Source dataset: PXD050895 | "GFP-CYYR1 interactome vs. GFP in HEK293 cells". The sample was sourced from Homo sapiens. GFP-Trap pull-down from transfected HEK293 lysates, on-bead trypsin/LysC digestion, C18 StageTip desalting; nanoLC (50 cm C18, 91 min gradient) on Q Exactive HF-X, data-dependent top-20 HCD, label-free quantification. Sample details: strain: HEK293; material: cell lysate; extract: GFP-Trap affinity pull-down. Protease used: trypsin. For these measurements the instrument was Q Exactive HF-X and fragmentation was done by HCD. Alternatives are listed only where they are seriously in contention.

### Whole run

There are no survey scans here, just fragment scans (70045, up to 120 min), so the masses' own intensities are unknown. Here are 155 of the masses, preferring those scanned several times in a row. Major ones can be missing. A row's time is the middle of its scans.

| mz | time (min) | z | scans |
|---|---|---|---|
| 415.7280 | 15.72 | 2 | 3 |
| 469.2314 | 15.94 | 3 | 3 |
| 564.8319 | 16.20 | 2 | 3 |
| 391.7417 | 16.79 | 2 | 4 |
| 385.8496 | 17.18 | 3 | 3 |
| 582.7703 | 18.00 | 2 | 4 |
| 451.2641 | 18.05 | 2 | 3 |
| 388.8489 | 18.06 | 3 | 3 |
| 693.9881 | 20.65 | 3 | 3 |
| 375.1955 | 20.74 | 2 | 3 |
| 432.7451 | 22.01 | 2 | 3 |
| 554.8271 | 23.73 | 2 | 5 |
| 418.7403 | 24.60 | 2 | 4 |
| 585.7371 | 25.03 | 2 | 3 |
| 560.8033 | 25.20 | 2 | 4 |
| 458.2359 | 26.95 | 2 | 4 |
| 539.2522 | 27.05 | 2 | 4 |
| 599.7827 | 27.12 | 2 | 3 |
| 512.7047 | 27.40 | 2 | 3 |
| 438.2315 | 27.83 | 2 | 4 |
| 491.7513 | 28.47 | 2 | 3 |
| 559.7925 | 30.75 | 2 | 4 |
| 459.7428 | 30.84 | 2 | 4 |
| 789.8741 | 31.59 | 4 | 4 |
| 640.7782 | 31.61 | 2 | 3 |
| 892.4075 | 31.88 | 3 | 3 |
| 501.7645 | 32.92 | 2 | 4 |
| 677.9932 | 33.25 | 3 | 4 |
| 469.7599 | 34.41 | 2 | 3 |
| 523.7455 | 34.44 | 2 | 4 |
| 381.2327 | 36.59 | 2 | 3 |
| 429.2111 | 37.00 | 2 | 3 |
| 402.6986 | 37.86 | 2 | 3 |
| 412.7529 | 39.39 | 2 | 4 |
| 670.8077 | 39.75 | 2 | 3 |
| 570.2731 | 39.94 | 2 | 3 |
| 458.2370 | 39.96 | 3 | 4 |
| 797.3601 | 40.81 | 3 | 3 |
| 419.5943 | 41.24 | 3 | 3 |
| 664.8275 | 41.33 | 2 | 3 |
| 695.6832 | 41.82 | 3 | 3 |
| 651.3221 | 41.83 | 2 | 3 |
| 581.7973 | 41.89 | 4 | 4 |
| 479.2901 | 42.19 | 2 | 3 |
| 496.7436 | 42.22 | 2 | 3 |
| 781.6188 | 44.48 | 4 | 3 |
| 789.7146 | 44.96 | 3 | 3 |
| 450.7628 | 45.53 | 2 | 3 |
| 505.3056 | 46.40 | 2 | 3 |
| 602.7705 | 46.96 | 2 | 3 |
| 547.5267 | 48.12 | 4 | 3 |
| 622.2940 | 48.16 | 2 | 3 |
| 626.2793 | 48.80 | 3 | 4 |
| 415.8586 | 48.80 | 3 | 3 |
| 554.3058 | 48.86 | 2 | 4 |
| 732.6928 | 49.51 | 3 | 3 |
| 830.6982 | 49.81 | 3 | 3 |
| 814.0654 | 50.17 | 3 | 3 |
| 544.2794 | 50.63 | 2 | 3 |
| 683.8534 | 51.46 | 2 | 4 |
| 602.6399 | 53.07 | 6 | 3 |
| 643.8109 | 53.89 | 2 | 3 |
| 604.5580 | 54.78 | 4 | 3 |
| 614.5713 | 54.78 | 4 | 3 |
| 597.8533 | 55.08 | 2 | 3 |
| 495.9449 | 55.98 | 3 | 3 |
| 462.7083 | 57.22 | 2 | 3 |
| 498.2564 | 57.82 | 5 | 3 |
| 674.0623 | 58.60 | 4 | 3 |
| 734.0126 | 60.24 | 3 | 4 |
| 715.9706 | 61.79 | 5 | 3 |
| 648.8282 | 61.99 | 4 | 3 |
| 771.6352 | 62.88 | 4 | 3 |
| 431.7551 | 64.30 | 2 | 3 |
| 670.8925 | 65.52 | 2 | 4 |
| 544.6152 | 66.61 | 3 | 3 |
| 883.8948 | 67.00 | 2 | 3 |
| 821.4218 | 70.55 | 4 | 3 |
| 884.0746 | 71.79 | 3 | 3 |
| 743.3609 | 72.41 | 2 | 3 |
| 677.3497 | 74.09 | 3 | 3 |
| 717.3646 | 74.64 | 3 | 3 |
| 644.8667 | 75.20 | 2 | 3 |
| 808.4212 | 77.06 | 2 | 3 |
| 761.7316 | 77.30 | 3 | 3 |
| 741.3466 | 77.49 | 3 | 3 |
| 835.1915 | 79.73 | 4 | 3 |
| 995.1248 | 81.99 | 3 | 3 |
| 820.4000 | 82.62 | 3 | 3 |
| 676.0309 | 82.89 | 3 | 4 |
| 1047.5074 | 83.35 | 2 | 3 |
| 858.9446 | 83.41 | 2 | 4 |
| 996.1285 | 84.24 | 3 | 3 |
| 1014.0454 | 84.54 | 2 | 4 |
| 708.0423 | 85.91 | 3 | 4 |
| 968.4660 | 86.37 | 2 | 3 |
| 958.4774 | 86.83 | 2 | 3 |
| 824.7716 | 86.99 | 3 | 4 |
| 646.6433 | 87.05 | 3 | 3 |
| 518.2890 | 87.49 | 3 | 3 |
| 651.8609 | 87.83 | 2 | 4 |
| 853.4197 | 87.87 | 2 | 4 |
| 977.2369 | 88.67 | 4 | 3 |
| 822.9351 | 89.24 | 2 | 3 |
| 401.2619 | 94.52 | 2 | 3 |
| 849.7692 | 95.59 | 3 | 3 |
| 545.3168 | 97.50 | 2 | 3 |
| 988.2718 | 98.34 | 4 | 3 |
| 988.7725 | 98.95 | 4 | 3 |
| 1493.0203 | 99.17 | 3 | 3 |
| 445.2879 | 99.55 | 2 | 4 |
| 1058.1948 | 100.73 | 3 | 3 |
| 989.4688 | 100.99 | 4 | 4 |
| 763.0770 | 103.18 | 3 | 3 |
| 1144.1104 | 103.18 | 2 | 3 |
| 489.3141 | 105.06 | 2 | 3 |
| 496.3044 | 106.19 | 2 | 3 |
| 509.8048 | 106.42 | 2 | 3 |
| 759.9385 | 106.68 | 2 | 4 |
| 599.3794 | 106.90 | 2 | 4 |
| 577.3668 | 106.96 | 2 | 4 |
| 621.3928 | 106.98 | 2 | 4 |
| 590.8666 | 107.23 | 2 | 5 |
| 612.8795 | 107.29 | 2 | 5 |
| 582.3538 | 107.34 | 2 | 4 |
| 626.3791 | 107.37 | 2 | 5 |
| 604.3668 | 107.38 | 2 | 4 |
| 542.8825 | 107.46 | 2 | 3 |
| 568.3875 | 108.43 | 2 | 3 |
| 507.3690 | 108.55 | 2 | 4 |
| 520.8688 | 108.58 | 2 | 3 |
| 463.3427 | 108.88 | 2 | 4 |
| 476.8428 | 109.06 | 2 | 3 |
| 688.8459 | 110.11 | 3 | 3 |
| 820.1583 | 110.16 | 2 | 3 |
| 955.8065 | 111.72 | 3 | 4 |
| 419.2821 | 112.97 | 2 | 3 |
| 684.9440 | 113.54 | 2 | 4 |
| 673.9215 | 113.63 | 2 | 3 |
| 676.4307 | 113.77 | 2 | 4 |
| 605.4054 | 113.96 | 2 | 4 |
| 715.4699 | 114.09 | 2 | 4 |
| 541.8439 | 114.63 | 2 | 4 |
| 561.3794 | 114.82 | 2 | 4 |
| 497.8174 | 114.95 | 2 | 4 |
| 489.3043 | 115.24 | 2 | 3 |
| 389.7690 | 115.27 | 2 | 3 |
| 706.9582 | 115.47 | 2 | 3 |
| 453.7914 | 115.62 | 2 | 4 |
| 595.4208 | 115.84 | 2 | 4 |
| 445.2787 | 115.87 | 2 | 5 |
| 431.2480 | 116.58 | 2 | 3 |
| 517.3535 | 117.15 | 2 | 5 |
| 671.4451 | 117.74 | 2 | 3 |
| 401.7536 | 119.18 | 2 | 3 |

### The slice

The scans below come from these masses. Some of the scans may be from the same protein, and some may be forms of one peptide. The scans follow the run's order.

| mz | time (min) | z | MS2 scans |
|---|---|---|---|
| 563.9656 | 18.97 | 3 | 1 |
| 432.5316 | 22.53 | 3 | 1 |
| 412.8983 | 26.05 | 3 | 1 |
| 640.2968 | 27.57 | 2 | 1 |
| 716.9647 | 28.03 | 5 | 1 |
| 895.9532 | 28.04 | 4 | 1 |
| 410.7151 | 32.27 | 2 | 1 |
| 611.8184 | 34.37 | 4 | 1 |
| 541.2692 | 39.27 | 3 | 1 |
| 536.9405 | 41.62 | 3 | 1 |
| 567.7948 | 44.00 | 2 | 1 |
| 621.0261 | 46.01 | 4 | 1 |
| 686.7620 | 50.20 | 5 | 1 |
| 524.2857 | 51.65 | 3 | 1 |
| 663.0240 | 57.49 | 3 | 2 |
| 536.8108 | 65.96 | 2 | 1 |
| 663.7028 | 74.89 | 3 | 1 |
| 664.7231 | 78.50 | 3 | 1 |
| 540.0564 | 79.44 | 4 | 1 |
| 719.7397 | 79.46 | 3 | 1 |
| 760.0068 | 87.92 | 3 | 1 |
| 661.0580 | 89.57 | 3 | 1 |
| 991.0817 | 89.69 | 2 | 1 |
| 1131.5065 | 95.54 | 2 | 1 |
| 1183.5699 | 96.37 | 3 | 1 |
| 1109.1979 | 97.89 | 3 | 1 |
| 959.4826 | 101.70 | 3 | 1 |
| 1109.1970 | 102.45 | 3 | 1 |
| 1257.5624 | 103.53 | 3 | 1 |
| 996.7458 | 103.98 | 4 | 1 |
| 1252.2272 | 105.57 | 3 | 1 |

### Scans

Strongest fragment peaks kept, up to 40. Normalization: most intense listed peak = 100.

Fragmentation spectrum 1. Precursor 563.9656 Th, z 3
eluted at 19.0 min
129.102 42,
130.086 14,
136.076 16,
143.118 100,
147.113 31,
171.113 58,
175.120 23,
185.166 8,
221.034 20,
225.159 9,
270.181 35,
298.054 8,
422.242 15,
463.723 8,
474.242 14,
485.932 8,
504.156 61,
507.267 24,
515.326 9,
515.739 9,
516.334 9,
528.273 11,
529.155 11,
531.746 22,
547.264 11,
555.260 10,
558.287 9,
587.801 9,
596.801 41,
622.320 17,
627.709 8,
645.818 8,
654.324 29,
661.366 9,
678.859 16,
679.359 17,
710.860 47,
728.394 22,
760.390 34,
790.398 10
Possible sequences: {"GLVLDHGARHPDM(+15.99)KK": 0.99}
From: T-complex protein 1 subunit zeta (CCT6A, P40227) (or a close relative)
Fragment ions:
143.118 → a2
171.113 → b2
710.860 → y12^2+
129.102 → y1-18
596.801 → y10^2+
270.181 → b3
760.390 → y13^2+
147.113 → y1
654.324 → y11^2+
507.267 → y13^3+
728.394 → y13-64^2+
622.320 → y11-64^2+
679.359 → y12-64^2+ isotope
678.859 → y12-64^2+
422.242 → y3
130.086 → y1-17
474.242 → y12^3+
528.273 → y9^2+
587.801 → y10-18^2+
558.287 → precursor-17^3+

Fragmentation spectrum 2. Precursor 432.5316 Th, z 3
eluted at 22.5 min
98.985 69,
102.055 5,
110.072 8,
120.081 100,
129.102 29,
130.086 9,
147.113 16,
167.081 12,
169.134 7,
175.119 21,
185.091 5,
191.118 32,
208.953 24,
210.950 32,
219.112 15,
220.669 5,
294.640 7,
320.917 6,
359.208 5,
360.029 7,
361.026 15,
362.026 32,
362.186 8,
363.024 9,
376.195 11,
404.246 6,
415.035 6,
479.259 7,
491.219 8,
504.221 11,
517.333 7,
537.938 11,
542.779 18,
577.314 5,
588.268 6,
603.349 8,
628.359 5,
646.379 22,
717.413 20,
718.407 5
Possible sequences: {"RM(+15.99)AEFGPDSGGR": 0.90}
From: YEATS domain-containing protein 4 (YEATS4, O95619)
Fragment ions:
120.081 → imm(F)
175.119 → y1
376.195 → y4
504.221 → b4
491.219 → y5
294.640 → y6^2+
588.268 → y6
102.055 → imm(E)
Probably mixed in: FAELKEK (2+), giving y1 147.113, b2 219.112, y3 404.246, y4 517.333, y5 646.379, y6 717.413

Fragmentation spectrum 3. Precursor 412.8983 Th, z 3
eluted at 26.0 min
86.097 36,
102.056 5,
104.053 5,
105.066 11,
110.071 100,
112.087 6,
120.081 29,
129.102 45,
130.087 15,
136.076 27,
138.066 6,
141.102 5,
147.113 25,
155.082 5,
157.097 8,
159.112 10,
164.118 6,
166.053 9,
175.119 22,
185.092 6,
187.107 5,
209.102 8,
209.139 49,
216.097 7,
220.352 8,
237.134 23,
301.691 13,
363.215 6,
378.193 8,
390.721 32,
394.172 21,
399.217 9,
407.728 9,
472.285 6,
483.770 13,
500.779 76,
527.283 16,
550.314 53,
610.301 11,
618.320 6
Possible sequences: {"HVSVPDRITGR": 0.99}
From: Asparagine synthetase domain-containing protein 1 (ASNSD1, Q9NWL6)
Fragment ions:
110.071 → imm(H)
500.779 → y9^2+
550.314 → y10^2+
209.139 → a2
86.097 → imm(L/I)
237.134 → b2
175.119 → y1
301.691 → y5^2+
159.112 → int VS-28
399.217 → y7-17^2+
407.728 → y7^2+
112.087 → imm(R-17)
187.107 → int VS

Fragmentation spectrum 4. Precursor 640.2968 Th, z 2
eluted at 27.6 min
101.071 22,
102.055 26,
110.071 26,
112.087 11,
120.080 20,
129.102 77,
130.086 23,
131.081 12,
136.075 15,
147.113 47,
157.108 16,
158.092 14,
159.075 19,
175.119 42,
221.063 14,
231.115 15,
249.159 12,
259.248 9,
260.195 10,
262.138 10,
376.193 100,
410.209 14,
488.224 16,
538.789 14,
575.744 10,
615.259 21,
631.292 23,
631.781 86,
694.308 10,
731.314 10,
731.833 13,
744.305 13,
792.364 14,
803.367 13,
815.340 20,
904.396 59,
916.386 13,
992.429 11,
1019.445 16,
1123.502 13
Against scan 2, this peptide measures about 15.99 Da lighter. Shared peaks include that scan's y1 and y4. Shifted by that mass: scan 2's b4 to 488.224.
Possible sequences: {"RMAEFGPDSGGR": 0.90}
From: YEATS domain-containing protein 4 (YEATS4, O95619)
Fragment ions:
376.193 → y4
631.781 → precursor-17^2+
904.396 → b8
175.119 → y1
102.055 → imm(E)
631.292 → precursor-18^2+
120.080 → imm(F)
157.108 → y1-18
488.224 → b4
158.092 → y1-17
792.364 → y8
1123.502 → y11
992.429 → y10
112.087 → imm(R-17)

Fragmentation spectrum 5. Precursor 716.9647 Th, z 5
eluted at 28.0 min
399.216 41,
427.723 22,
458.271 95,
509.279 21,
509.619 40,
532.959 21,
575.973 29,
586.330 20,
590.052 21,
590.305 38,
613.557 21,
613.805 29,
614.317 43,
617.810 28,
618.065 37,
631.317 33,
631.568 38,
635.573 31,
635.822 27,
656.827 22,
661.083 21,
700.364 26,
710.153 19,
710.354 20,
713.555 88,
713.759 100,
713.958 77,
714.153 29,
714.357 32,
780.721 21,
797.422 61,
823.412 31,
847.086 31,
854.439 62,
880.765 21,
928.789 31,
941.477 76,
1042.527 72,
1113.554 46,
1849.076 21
Possible sequences: {"SRGPPRPRPAPAVGEAEDKENQQATSGPNQPSVR": 0.90}
From: Y-box-binding protein 3 (YBX3, P16989)
Fragment ions:
713.759 → precursor-17^5+ isotope
458.271 → y4
713.555 → precursor-17^5+
713.958 → precursor-17^5+ 2nd isotope
941.477 → y9
1042.527 → y10
854.439 → y8
797.422 → y7
1113.554 → y11
614.317 → b18^3+
399.216 → y7^2+
847.086 → b24^3+
823.412 → b23^3+
928.789 → b27^3+
575.973 → b17^3+
714.153 → precursor-17^5+ 3rd isotope
700.364 → y6
427.723 → y8^2+
509.279 → b15^3+
780.721 → b22^3+
532.959 → b16^3+
880.765 → b25^3+
586.330 → y5

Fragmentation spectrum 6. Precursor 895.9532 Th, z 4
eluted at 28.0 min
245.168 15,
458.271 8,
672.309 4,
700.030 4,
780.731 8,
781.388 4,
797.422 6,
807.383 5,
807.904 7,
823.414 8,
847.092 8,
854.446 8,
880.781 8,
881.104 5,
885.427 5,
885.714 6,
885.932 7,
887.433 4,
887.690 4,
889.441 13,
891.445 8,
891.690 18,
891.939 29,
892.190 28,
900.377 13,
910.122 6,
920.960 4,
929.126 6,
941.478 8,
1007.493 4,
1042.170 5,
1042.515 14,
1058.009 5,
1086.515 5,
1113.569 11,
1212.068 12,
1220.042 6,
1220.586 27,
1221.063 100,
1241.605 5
Same neutral mass as scan 5, at another charge and at about the same time. Recurring here: scan 5's b24^3+, b25^3+, y4, y7, y8, y9, y10 and y11.
Possible sequences: {"SRGPPRPRPAPAVGEAEDKENQQATSGPNQPSVR": 0.90}
From: Y-box-binding protein 3 (YBX3, P16989)
Fragment ions:
891.939 → precursor-17^4+ isotope
892.190 → precursor-17^4+ 2nd isotope
891.690 → precursor-17^4+
1042.515 → y10
1113.569 → y11
880.781 → b25^3+
780.731 → b22^3+
458.271 → y4
847.092 → b24^3+
941.478 → y9
854.446 → y8
823.414 → b23^3+
891.445 → precursor-18^4+
797.422 → y7
1241.605 → y12
920.960 → b18^2+
700.030 → b20^3+

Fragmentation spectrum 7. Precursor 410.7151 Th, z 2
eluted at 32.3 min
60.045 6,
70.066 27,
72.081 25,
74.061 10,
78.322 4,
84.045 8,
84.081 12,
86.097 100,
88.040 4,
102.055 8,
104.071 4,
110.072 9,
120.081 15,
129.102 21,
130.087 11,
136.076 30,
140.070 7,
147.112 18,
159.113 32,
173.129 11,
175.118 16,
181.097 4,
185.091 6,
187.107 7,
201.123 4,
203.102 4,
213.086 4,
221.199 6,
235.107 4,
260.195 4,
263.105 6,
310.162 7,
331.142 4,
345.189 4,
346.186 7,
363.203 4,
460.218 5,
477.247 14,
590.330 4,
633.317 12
Possible sequences: {"ETINCLK": 0.98}
From: YEATS domain-containing protein 4 (YEATS4, O95619)
Fragment ions:
86.097 → imm(L/I)
129.102 → y1-18
147.112 → y1
477.247 → y4
84.081 → imm(K-17)
130.087 → y1-17
74.061 → imm(T)
84.045 → imm(E-18)
102.055 → a1
346.186 → y6^2+
460.218 → y4-17
331.142 → int INC
203.102 → a2
590.330 → y5
260.195 → y2
213.086 → b2-18
363.203 → y3

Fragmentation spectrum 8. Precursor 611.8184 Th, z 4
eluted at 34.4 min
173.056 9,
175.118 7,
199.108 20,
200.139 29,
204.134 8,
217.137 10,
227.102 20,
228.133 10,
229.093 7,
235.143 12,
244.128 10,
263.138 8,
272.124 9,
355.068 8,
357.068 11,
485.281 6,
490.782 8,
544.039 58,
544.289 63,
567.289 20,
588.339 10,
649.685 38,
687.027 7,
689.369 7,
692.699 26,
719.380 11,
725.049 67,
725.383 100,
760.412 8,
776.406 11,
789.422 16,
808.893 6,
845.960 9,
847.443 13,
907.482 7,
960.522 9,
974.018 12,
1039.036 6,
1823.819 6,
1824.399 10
Possible sequences: {"DGVPEGAQLQGPVHRNPTYRPR": 0.90}
From: Y-box-binding protein 3 (YBX3, P16989)
Fragment ions:
725.383 → y12^2+
544.289 → y19^4+ isotope
544.039 → y19^4+
649.685 → y17^3+
692.699 → y18^3+
227.102 → int PE
199.108 → int PT
789.422 → y6
974.018 → y17^2+
244.128 → a3
272.124 → b3
173.056 → b2
845.960 → y14^2+
175.118 → y1

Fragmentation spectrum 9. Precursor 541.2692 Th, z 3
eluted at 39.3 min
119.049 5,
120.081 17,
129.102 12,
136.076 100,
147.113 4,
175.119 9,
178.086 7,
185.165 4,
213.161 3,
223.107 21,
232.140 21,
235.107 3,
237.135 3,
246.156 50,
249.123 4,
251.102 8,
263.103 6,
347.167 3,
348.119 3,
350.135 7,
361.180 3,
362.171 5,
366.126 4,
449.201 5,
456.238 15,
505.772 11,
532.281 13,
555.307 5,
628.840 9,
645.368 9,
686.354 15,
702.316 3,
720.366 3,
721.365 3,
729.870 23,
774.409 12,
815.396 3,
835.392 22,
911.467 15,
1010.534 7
Possible sequences: {"YSDFVVHEIGKDGR": 0.99}
From: Pseudouridylate synthase 7 homolog (PUS7, Q96PZ0)
Fragment ions:
136.076 → imm(Y)
729.870 → y13^2+
232.140 → y2
223.107 → a2
120.081 → imm(F)
456.238 → y8^2+
686.354 → y12^2+
911.467 → y8
532.281 → y5
774.409 → y7
505.772 → y9^2+
175.119 → y1
628.840 → y11^2+
645.368 → y6
251.102 → b2
350.135 → int SDF
1010.534 → y9
263.103 → int DF
555.307 → y10^2+
449.201 → int SDFV
362.171 → int DFV
366.126 → b3
348.119 → b3-18
235.107 → int DF-28
237.135 → int VH
347.167 → y3

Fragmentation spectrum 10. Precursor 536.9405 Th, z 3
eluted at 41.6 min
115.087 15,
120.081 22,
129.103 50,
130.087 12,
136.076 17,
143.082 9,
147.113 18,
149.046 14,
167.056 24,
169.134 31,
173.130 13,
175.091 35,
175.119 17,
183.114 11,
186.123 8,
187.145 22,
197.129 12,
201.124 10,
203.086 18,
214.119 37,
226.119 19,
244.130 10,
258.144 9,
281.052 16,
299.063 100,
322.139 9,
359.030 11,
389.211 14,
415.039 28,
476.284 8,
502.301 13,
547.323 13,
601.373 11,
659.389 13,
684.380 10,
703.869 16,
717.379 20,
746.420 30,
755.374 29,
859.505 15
Possible sequences: {"VCGDSDKGFVVINQK": 0.90}
From: T-complex protein 1 subunit zeta (CCT6A, P40227)
Fragment ions:
129.103 → y1-18
175.091 → a2
755.374 → y14^2+
120.081 → imm(F)
147.113 → y1
203.086 → b2
703.869 → y13^2+
502.301 → y4
130.087 → y1-17
601.373 → y5
258.144 → y2-17

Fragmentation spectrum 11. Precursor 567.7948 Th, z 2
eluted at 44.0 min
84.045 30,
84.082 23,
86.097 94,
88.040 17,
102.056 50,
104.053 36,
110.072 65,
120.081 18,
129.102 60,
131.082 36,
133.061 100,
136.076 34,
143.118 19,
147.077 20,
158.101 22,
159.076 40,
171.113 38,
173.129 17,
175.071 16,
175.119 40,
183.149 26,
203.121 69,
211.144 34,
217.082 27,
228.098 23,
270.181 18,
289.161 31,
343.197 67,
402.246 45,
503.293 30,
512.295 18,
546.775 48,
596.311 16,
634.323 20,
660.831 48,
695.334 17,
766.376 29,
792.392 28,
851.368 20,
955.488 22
Possible sequences: none found

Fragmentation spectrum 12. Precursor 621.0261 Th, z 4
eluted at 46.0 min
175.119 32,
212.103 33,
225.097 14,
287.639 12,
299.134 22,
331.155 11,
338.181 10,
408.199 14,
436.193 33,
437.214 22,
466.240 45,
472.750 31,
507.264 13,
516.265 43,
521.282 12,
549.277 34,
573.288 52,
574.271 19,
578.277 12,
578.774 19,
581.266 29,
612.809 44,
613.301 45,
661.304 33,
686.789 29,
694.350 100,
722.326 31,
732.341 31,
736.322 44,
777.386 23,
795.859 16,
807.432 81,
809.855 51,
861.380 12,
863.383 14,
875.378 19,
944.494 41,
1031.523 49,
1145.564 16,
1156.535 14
Possible sequences: {"LRRE(-18.01)CP(+15.99)SDECGAGVFMASHFDR": 0.40, "something unlisted": 0.60}
From: Ubiquitin-ribosomal protein eS31 fusion protein (RPS27A, P62979), if the peptide is right
Fragment ions:
809.855 → b15^2+
736.322 → b14^2+
661.304 → y5
175.119 → y1
732.341 → y6
686.789 → b13^2+
437.214 → y3
875.378 → b16^2+
574.271 → y4
863.383 → y7
287.639 → y4^2+
331.155 → y5^2+

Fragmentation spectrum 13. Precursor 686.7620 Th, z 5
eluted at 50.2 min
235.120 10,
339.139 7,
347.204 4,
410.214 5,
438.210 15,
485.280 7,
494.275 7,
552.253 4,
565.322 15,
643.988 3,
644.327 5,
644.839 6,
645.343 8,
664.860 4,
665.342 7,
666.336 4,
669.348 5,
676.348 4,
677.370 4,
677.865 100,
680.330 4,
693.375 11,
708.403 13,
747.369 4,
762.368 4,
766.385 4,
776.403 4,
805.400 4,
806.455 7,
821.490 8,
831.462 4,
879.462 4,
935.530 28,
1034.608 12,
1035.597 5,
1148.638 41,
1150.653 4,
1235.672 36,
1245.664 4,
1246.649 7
Possible sequences: {"VLPHPNRIQAGEIGEMKDGVPEGAQLQGPVHR": 0.60, "something unlisted": 0.40}
From: Y-box-binding protein 3 (YBX3, P16989), if the peptide is right
Fragment ions:
565.322 → y5
693.375 → y6
645.343 → y12^2+ isotope
806.455 → y7
644.839 → y12^2+
644.327 → y30^5+
676.348 → y6-17

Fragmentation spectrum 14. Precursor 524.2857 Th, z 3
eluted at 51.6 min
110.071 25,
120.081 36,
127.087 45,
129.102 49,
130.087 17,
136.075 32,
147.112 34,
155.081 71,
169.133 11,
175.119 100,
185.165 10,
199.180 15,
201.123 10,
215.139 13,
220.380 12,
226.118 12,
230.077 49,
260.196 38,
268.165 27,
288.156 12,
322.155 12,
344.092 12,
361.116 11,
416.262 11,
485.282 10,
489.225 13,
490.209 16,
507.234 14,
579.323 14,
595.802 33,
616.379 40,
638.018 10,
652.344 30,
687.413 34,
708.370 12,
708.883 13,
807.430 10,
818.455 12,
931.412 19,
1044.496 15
Possible sequences: {"GPLLYCARPPQDLK": 0.90}
From: Leucine-rich repeat-containing protein 47 (LRRC47, Q8N1G4)
Fragment ions:
155.081 → b2
129.102 → y1-18
127.087 → a2
260.196 → y2
147.112 → y1
595.802 → y10^2+
136.075 → imm(Y)
652.344 → y11^2+
268.165 → b3
130.087 → y1-17
708.883 → y12^2+
Probably mixed in: DNMASLIQR (2+), giving y1 175.119, b2 230.077, b3 361.116, y3 416.262, y5 616.379, y6 687.413, y7 818.455

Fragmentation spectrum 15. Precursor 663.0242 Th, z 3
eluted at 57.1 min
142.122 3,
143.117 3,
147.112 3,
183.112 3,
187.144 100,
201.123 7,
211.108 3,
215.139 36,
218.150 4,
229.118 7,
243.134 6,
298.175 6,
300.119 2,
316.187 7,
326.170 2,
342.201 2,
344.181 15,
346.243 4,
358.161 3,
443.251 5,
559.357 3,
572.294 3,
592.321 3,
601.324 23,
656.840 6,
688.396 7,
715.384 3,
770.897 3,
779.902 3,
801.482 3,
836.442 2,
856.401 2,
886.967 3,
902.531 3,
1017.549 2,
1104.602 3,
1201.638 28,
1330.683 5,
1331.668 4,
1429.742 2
Possible sequences: {"TITLEVEPSDTIENVKAK": 0.99}
From: Ubiquitin-ribosomal protein eS31 fusion protein (RPS27A, P62979) (or a close relative)
Fragment ions:
187.144 → a2
215.139 → b2
1201.638 → y11
601.324 → y11^2+
344.181 → int TLE
316.187 → b3
229.118 → int EV
688.396 → y6
201.123 → y2-17
656.840 → y12-18^2+
298.175 → b3-18
243.134 → int LE
443.251 → y8-17^2+
1330.683 → y12
218.150 → y2
346.243 → y3
779.902 → y14^2+
902.531 → y8
559.357 → y5
801.482 → y7
147.112 → y1
770.897 → y14-18^2+
715.384 → y13^2+
358.161 → int EVE
592.321 → y11-18^2+
211.108 → int EV-18
886.967 → y16^2+
1429.742 → y13
1017.549 → y9
326.170 → int VEP
300.119 → int PSD
342.201 → int LEV
836.442 → y15^2+

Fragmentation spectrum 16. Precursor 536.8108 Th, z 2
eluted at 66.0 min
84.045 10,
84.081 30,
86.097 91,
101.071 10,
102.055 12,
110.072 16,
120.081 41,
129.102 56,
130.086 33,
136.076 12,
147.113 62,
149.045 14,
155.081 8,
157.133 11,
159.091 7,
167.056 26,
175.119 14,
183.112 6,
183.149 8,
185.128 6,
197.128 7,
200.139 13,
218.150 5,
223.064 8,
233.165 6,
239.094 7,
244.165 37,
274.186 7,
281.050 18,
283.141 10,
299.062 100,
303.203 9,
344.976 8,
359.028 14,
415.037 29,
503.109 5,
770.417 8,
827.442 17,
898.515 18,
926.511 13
Possible sequences: {"(-17.03)-QLFRIEGVK": 0.90}
From: NFU1 iron-sulfur cluster scaffold homolog, mitochondrial (NFU1, Q9UMS0)
Fragment ions:
86.097 → imm(L/I)
147.113 → y1
129.102 → y1-18
120.081 → imm(F)
130.086 → y1-17
84.081 → imm(K-17)
898.515 → a8
827.442 → b7
926.511 → b8
102.055 → imm(E)
84.045 → a1
101.071 → imm(Q)
303.203 → y3
770.417 → b6
197.128 → a2

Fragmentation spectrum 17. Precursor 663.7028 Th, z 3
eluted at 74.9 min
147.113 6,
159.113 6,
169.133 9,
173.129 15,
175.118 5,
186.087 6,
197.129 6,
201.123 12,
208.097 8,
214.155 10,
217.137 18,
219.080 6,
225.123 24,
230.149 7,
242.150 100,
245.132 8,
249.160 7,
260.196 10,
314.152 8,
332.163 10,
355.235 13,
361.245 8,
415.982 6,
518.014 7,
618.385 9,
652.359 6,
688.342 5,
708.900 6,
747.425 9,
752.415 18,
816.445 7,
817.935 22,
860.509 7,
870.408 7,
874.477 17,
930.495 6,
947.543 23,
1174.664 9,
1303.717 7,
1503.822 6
Possible sequences: {"LQIMSLENLSIEKETKL": 0.99}
From: Asparagine synthetase domain-containing protein 1 (ASNSD1, Q9NWL6)
Fragment ions:
242.150 → b2
225.123 → b2-17
947.543 → y8
817.935 → y14^2+
217.137 → int IM-28
752.415 → y13^2+
874.477 → y15^2+
173.129 → int SL-28
355.235 → b3
201.123 → int SL
260.196 → y2
214.155 → a2
332.163 → int IMS
1174.664 → y10
618.385 → y5
747.425 → y6
361.245 → y3
314.152 → int IMS-18
245.132 → int IM
230.149 → int TK
860.509 → y7
1303.717 → y11
652.359 → y11^2+
708.900 → y12^2+
1503.822 → y13
219.080 → int MS

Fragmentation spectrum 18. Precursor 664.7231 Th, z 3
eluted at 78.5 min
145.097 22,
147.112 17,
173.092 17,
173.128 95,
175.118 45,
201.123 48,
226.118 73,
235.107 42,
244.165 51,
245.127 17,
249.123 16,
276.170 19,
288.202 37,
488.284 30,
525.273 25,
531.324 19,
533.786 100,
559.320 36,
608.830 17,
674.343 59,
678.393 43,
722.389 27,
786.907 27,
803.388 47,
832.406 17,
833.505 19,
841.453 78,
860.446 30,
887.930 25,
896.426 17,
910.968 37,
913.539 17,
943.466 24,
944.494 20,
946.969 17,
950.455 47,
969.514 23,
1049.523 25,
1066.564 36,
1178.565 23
Possible sequences: {"SIFKPFIFVDDVKLVPK": 0.90}
From: Secernin-1 (SCRN1, Q12765)
Fragment ions:
173.128 → a2
244.165 → y2
201.123 → b2
913.539 → y8
147.112 → y1
Probably mixed in: VTQDELKEVFEDAAEIR (3+), giving y1 175.118, y2 288.202, y4 488.284, y5 559.320, y6 674.343, y7 803.388, b8 943.466, y8 950.455, y9 1049.523, y10 1178.565

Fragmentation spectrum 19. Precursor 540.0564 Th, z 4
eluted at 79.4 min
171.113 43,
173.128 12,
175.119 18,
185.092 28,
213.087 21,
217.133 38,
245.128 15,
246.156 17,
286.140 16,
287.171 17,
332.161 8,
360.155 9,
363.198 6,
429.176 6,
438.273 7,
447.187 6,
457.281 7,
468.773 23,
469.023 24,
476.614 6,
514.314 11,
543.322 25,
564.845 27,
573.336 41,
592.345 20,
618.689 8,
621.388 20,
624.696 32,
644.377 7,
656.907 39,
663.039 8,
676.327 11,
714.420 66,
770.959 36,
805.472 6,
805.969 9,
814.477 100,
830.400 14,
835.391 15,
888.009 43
Possible sequences: {"GIDPFSLDALSKEGIVALRR": 0.99}
From: T-complex protein 1 subunit zeta (CCT6A, P40227)
Fragment ions:
814.477 → y15^2+
714.420 → y13^2+
171.113 → b2
888.009 → y16^2+
656.907 → y12^2+
217.133 → int PF-28
770.959 → y14^2+
624.696 → y17^3+
185.092 → int DP-28
564.845 → y10^2+
543.322 → y15^3+
469.023 → y17^4+ isotope
468.773 → y17^4+
213.087 → int DP
592.345 → y16^3+
621.388 → y11^2+
175.119 → y1
286.140 → b3
245.128 → int PF
514.314 → y14^3+
360.155 → int DPF
805.969 → y15-17^2+
332.161 → int PFS
663.039 → y18^3+
438.273 → y12^3+
457.281 → y8^2+
805.472 → y15-18^2+
447.187 → int DPFS
476.614 → y13^3+

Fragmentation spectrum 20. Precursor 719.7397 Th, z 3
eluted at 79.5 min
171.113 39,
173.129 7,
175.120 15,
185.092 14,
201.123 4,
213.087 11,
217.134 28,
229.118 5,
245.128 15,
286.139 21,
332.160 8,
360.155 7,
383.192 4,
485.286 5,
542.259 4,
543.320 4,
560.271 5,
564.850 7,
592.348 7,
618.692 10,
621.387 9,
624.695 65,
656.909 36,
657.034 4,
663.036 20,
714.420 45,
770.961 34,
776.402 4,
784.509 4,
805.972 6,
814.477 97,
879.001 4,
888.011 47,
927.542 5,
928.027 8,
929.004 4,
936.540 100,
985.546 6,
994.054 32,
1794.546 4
Same neutral mass as scan 19, in a different charge state and at about the same time. Shared peaks include that scan's y11^2+, y12^2+, y13^2+, y14^2+, y15^2+, y16^2+, y17^3+ and y18^3+.
Possible sequences: {"GIDPFSLDALSKEGIVALRR": 0.99}
From: T-complex protein 1 subunit zeta (CCT6A, P40227)
Fragment ions:
936.540 → y17^2+
814.477 → y15^2+
624.695 → y17^3+
888.011 → y16^2+
714.420 → y13^2+
171.113 → b2
656.909 → y12^2+
770.961 → y14^2+
994.054 → y18^2+
217.134 → int PF-28
286.139 → b3
663.036 → y18^3+
175.120 → y1
245.128 → int PF
185.092 → int DP-28
213.087 → int DP
621.387 → y11^2+
928.027 → y17-17^2+
332.160 → int PFS
564.850 → y10^2+
173.129 → int SL-28
360.155 → int DPF
985.546 → y18-17^2+
805.972 → y15-17^2+
560.271 → int PFSLD
229.118 → int ID
383.192 → b4
201.123 → int SL
784.509 → y7
879.001 → y16-18^2+

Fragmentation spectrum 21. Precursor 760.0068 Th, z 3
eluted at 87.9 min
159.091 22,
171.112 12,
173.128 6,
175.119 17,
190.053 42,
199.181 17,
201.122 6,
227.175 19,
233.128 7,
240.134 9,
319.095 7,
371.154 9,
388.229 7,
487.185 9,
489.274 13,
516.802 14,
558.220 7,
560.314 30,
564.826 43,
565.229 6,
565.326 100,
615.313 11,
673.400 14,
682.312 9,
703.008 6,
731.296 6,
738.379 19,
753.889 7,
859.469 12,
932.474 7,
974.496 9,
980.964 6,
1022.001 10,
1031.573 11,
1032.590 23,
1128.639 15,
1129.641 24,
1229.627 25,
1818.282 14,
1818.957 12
Possible sequences: {"(+42.01)-M(+15.99)EPAAGSSMEPSADWLATAAAR": 0.99}
From: Cyclin-dependent kinase inhibitor 2A (CDKN2A, P42771)
Fragment ions:
190.053 → b1
560.314 → y6
1229.627 → y12
159.091 → imm(W)
175.119 → y1
673.400 → y7
489.274 → y5
859.469 → y8
615.313 → y12^2+
487.185 → b4
240.134 → int PAA
371.154 → int PSAD
974.496 → y9
388.229 → y4
558.220 → b5
319.095 → b2

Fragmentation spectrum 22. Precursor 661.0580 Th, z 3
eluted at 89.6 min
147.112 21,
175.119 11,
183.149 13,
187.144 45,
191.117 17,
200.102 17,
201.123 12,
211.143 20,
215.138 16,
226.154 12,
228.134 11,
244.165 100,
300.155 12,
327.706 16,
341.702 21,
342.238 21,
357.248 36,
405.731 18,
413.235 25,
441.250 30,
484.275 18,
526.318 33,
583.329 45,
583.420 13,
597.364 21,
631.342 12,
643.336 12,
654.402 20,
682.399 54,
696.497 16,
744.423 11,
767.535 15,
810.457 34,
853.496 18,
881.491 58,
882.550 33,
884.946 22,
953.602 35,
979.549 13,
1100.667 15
Possible sequences: {"GRAQLGVQAFADALLIIPK": 0.99}
From: T-complex protein 1 subunit zeta (CCT6A, P40227)
Fragment ions:
244.165 → y2
881.491 → b9
682.399 → b7
583.329 → b6
357.248 → y3
953.602 → y9
810.457 → b8
441.250 → b9^2+
341.702 → b7^2+
147.112 → y1
211.143 → int IP
654.402 → a7
853.496 → a9
405.731 → b8^2+
200.102 → int AQ
696.497 → y6
767.535 → y7
1100.667 → y10
183.149 → int IP-28
583.420 → y5
226.154 → y2-18
643.336 → b13^2+
300.155 → int DAL
228.134 → int VQ

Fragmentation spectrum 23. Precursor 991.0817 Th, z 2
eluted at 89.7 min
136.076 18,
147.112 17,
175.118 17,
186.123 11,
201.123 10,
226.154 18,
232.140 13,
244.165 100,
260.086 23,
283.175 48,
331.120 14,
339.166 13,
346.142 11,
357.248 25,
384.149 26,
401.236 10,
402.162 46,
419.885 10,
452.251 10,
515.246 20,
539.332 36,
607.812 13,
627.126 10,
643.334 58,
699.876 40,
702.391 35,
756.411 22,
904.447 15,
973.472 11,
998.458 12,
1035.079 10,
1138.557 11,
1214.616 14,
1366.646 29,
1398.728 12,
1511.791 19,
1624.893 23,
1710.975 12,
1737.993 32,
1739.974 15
Same neutral mass as scan 22, in a different charge state and at about the same time. The peaks in common include that scan's b13^2+, y1, y2 and y3.
Possible sequences: {"GRAQLGVQAFADALLIIPK": 0.90}
From: T-complex protein 1 subunit zeta (CCT6A, P40227)
Fragment ions:
244.165 → y2
643.334 → b13^2+
699.876 → b14^2+
1737.993 → b17
357.248 → y3
1624.893 → b16
756.411 → b15^2+
226.154 → y2-18
147.112 → y1
1214.616 → b12
607.812 → b12^2+
1398.728 → b14

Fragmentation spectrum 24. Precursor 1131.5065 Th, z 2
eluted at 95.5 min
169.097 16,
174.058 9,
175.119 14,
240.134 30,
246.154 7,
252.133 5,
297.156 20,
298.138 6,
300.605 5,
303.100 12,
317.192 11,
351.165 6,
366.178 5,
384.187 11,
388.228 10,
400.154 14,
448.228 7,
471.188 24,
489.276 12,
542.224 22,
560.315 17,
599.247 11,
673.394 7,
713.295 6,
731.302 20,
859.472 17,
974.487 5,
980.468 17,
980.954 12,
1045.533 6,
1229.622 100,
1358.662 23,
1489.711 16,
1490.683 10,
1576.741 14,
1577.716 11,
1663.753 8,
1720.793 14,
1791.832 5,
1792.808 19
Against scan 21, the neutral mass is about 16.00 Da lighter. Recurring here: that scan's y1, y4, y5, y6, y7, y8, y9 and y12. Shifted by that mass: that scan's b1 to 174.058, b2 to 303.100, b4 to 471.188, b5 to 542.224.
Possible sequences: {"(+42.01)-MEPAAGSSMEPSADWLATAAAR": 0.99}
From: Cyclin-dependent kinase inhibitor 2A (CDKN2A, P42771)
Fragment ions:
1229.622 → y12
240.134 → int PAA
471.188 → b4
1358.662 → y13
542.224 → b5
297.156 → int PAAG
980.468 → y20^2+
859.472 → y8
560.315 → y6
169.097 → int PA
1489.711 → y14
1720.793 → y17
175.119 → y1
1576.741 → y15
400.154 → b3
489.276 → y5
303.100 → b2
384.187 → int PAAGS
317.192 → y3
599.247 → b6
388.228 → y4
174.058 → b1
1663.753 → y16
673.394 → y7
246.154 → y2
1045.533 → y10
298.138 → int EPA
1791.832 → y18
974.487 → y9

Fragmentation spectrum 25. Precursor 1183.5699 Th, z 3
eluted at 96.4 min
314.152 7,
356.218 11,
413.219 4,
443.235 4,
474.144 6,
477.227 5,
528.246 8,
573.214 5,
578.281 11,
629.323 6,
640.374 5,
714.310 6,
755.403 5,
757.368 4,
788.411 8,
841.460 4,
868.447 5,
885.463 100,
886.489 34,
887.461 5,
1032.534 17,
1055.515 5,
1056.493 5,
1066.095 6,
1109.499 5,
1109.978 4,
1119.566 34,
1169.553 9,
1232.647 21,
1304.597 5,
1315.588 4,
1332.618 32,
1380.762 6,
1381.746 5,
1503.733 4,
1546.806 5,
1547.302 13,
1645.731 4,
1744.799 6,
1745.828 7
Possible sequences: {"YLHLLDGNENYPCLVDADGDVISFPPITNSEK": 0.90}
From: Leucine-rich repeat-containing protein 47 (LRRC47, Q8N1G4)
Fragment ions:
885.463 → y8
1119.566 → y10
1332.618 → b11
1232.647 → y11
1032.534 → y9
578.281 → y5
1169.553 → b10
788.411 → y7
528.246 → int PCLVD
314.152 → int PCL
1109.499 → b20^2+
1055.515 → b9
755.403 → b6
477.227 → y4
640.374 → b5
868.447 → y8-17
443.235 → y8^2+
413.219 → int PCLV
1315.588 → b11-17

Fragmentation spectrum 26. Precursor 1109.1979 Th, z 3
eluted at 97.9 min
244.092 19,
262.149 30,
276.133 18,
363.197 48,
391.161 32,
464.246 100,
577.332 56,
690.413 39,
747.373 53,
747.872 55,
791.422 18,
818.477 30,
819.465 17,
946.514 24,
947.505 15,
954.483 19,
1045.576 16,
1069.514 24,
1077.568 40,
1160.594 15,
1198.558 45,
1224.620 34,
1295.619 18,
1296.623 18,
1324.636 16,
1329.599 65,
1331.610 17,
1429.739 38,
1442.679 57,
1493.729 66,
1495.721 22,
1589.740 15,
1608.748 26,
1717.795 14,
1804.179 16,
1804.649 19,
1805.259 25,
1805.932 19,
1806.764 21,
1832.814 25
Possible sequences: {"KTVVSEFYDEMIFQDPTAM(+15.99)MQQLLTTSR": 0.98}
From: YEATS domain-containing protein 4 (YEATS4, O95619)
Fragment ions:
464.246 → y4
1493.729 → y13
1329.599 → b11
1442.679 → b12
577.332 → y5
747.872 → y13^2+ isotope
747.373 → y13^2+
363.197 → y3
1198.558 → b10
1077.568 → y9
690.413 → y6
1429.739 → y13-64
1224.620 → y10
391.161 → int FQD
818.477 → y7
262.149 → y2
1608.748 → y14
1832.814 → b15
946.514 → y8
1069.514 → b9
244.092 → int QD
954.483 → b8
276.133 → int FQ
1296.623 → y11 isotope
1295.619 → y11
791.422 → b7
1589.740 → b13
1717.795 → b14

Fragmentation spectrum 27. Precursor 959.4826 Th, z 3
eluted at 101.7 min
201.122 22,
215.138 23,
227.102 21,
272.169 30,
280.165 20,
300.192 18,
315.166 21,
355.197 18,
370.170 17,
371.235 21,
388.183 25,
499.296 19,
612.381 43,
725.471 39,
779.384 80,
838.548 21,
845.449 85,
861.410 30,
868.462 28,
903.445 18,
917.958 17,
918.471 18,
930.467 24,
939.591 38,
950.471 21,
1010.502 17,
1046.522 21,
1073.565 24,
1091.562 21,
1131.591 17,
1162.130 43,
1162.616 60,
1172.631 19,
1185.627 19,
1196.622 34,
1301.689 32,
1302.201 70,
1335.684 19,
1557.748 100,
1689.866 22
Possible sequences: {"SVNSLDGLASVLYPGCDTLDKVFTYAK": 0.60, "something unlisted": 0.40}
From: Fatty acid CoA ligase Acsl3 (ACSL3, O95573), if the peptide is right
Fragment ions:
1557.748 → y14
779.384 → y14^2+
1301.689 → b13-18
388.183 → b4
930.467 → y26^3+
201.122 → y2-17
315.166 → y5^2+
1185.627 → y10
300.192 → int SVL
1010.502 → y18^2+
370.170 → b4-18

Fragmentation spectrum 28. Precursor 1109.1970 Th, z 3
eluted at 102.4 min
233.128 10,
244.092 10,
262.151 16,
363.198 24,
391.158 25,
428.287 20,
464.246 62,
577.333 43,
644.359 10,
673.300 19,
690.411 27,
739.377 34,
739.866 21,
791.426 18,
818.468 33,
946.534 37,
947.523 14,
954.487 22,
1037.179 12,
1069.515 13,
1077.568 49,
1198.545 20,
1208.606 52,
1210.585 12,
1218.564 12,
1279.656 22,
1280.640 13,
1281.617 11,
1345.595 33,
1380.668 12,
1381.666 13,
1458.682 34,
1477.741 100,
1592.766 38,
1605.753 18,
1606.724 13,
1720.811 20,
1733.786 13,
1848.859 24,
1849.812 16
Same precursor as scan 26, but 5 min later. A modification may sit on another residue here, which would move the fragments between the two sites. Shared peaks include scan 26's y2, y3, y4, y5, y6, y7, y8 and y9.
Possible sequences: {"KTVVSEFYDEM(+15.99)IFQDPTAMMQQLLTTSR": 0.99}
From: YEATS domain-containing protein 4 (YEATS4, O95619)
Fragment ions:
1477.741 → y13
464.246 → y4
1208.606 → y10
1077.568 → y9
577.333 → y5
1592.766 → y14
946.534 → y8
739.377 → y13^2+
1458.682 → b12
1345.595 → b11
818.468 → y7
690.411 → y6
391.158 → int FQD
1848.859 → b15
363.198 → y3
954.487 → b8
1279.656 → y11
1198.545 → b10
1720.811 → y15
428.287 → b4
673.300 → b11^2+
1605.753 → b13
791.426 → b7
262.151 → y2
1069.515 → b9
1733.786 → b14
244.092 → int QD
644.359 → b6

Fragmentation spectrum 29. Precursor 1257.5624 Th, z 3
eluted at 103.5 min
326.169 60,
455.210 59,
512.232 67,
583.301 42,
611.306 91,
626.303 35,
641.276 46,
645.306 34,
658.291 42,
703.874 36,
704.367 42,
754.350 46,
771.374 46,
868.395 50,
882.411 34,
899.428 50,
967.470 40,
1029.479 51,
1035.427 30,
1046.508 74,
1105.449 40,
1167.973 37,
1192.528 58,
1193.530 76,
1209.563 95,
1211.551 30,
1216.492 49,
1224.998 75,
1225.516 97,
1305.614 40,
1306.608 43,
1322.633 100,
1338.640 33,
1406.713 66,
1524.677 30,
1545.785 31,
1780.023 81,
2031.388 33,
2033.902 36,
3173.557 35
Possible sequences: {"NGIQNMLQFYIPEVEGVEQVM(+15.99)DDESDEKEANSP": 0.60, "something unlisted": 0.40}
From: NFU1 iron-sulfur cluster scaffold homolog, mitochondrial (NFU1, Q9UMS0), if the peptide is right
Fragment ions:
1322.633 → b11
1209.563 → b10
1193.530 → b10-17 isotope
1224.998 → y22^2+
1046.508 → b9
512.232 → int PEVEG
326.169 → int PEV
455.210 → int PEVE
1192.528 → b10-17
1029.479 → b9-17
899.428 → b8
1216.492 → y22-17^2+
771.374 → b7
754.350 → b7-17
1306.608 → b11-17 isotope
658.291 → b6
1105.449 → y10
1305.614 → b11-17
1167.973 → y21-17^2+
882.411 → b8-17
645.306 → y6

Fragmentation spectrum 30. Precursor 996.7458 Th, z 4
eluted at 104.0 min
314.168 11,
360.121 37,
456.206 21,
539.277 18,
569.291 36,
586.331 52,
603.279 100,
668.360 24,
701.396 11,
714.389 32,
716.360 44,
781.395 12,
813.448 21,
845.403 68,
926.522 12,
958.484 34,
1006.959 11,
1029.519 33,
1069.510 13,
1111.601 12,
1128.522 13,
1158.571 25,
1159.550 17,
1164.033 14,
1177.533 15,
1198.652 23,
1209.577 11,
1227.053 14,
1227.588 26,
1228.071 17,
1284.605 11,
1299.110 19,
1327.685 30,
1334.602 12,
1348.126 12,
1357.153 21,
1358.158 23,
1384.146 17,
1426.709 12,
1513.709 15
Possible sequences: {"IFVGGLNPEATEEKIREYFGEFGEIEAIELPM(+15.99)DPK": 0.60, "something unlisted": 0.40}
From: a variant or close relative of Heterogeneous nuclear ribonucleoprotein A/B (HNRNPAB, Q99729), if the peptide is right
Fragment ions:
603.279 → y5
845.403 → y7
716.360 → y6
360.121 → int PM(+15.99)D
958.484 → y8
1029.519 → y9
1158.571 → y10
1357.153 → b24^2+
539.277 → y5-64
701.396 → b7
314.168 → int IEA

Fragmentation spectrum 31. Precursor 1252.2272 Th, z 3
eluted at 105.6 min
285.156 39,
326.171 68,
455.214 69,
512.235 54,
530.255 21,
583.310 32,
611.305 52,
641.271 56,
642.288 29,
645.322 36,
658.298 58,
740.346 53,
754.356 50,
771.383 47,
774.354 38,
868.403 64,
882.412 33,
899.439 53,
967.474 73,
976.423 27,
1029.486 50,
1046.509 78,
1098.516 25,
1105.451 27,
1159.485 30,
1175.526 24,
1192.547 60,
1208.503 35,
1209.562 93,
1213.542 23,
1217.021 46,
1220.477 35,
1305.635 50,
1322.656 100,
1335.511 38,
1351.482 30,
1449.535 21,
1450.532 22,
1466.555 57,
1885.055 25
Possible sequences: {"NGIQNMLQFYIPEVEGVEQVMDDESDEKEANSP": 0.90}
From: NFU1 iron-sulfur cluster scaffold homolog, mitochondrial (NFU1, Q9UMS0)
Fragment ions:
1322.656 → b11
1209.562 → b10
1046.509 → b9
455.214 → int PEVE
326.171 → int PEV
1192.547 → b10-17
658.298 → b6
1466.555 → y13
641.271 → b6-17
512.235 → int PEVEG
899.439 → b8
611.305 → int PEVEGV
1305.635 → b11-17
1029.486 → b9-17
754.356 → b7-17
771.383 → b7
1217.021 → y22^2+
285.156 → b3
774.354 → y7
1335.511 → y12
645.322 → y6
1220.477 → y11
1208.503 → y22-17^2+
882.412 → b8-17
1159.485 → y21-18^2+
1105.451 → y10
976.423 → y9
1450.532 → y13-17 isotope
1449.535 → y13-17

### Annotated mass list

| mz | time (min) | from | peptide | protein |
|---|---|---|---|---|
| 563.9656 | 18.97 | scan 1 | GLVLDHGARHPDM(+15.99)KK | CCT6A (or a close relative) |
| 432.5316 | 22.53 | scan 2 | RM(+15.99)AEFGPDSGGR | YEATS4 |
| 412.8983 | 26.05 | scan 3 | HVSVPDRITGR | ASNSD1 |
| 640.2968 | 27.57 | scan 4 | RMAEFGPDSGGR | YEATS4 |
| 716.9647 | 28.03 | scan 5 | SRGPPRPRPAPAVGEAEDKENQQATSGPNQPSVR | YBX3 |
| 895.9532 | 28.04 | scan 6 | SRGPPRPRPAPAVGEAEDKENQQATSGPNQPSVR | YBX3 |
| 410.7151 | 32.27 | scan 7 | ETINCLK | YEATS4 |
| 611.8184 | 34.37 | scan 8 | DGVPEGAQLQGPVHRNPTYRPR | YBX3 |
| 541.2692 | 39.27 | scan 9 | YSDFVVHEIGKDGR | PUS7 |
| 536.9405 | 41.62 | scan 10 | VCGDSDKGFVVINQK | CCT6A |
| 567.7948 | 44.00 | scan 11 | no label | - |
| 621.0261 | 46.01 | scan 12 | LRRE(-18.01)CP(+15.99)SDECGAGVFMASHFDR (only a guess) | RPS27A, if the peptide is right |
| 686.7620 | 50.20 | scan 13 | VLPHPNRIQAGEIGEMKDGVPEGAQLQGPVHR (uncertain) | YBX3, if the peptide is right |
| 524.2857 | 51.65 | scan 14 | GPLLYCARPPQDLK | LRRC47 |
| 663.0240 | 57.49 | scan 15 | TITLEVEPSDTIENVKAK | RPS27A (or a close relative) |
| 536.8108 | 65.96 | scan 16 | (-17.03)-QLFRIEGVK | NFU1 |
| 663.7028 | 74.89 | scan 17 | LQIMSLENLSIEKETKL | ASNSD1 |
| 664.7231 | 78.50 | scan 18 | SIFKPFIFVDDVKLVPK | SCRN1 |
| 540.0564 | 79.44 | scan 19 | GIDPFSLDALSKEGIVALRR | CCT6A |
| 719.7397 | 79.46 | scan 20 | GIDPFSLDALSKEGIVALRR | CCT6A |
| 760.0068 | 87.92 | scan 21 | (+42.01)-M(+15.99)EPAAGSSMEPSADWLATAAAR | CDKN2A |
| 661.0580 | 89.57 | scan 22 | GRAQLGVQAFADALLIIPK | CCT6A |
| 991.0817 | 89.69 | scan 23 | GRAQLGVQAFADALLIIPK | CCT6A |
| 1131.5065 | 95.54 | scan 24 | (+42.01)-MEPAAGSSMEPSADWLATAAAR | CDKN2A |
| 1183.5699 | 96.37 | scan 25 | YLHLLDGNENYPCLVDADGDVISFPPITNSEK | LRRC47 |
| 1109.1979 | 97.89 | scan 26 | KTVVSEFYDEMIFQDPTAM(+15.99)MQQLLTTSR | YEATS4 |
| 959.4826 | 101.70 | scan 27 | SVNSLDGLASVLYPGCDTLDKVFTYAK (uncertain) | ACSL3, if the peptide is right |
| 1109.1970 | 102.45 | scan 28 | KTVVSEFYDEM(+15.99)IFQDPTAMMQQLLTTSR | YEATS4 |
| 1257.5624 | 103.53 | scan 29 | NGIQNMLQFYIPEVEGVEQVM(+15.99)DDESDEKEANSP (uncertain) | NFU1, if the peptide is right |
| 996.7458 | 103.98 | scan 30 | IFVGGLNPEATEEKIREYFGEFGEIEAIELPM(+15.99)DPK (uncertain) | a variant or close relative of HNRNPAB, if the peptide is right |
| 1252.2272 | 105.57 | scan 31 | NGIQNMLQFYIPEVEGVEQVMDDESDEKEANSP | NFU1 |

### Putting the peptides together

- Scans 1, 10, 19, 20, 22 and 23: 4 peptides of T-complex protein 1 subunit zeta (CCT6A, P40227). These scans cover residues 209-223, 281-315 and 431-449 of its 531 residues. 1 of the peptides could also come from a close relative.
- Scans 2, 4, 7, 26 and 28: 3 peptides of YEATS domain-containing protein 4 (YEATS4, O95619). These scans cover residues 4-15, 132-159 and 206-212 of its 227 residues.
- Scans 3 and 17: 2 peptides of Asparagine synthetase domain-containing protein 1 (ASNSD1, Q9NWL6). These scans cover residues 400-410 and 627-643 of its 643 residues.
- Scans 5, 6 and 8: 2 peptides of Y-box-binding protein 3 (YBX3, P16989). These scans cover residues 269-290 and 293-326 of its 372 residues. Scan 13 may belong here too.
- Scans 14 and 25: 2 peptides of Leucine-rich repeat-containing protein 47 (LRRC47, Q8N1G4). These scans cover residues 385-398 and 438-469 of its 583 residues.
- Scans 16 and 31: 2 peptides of NFU1 iron-sulfur cluster scaffold homolog, mitochondrial (NFU1, Q9UMS0). These scans cover residues 102-110 and 222-254 of its 254 residues. Scan 29 may belong here too.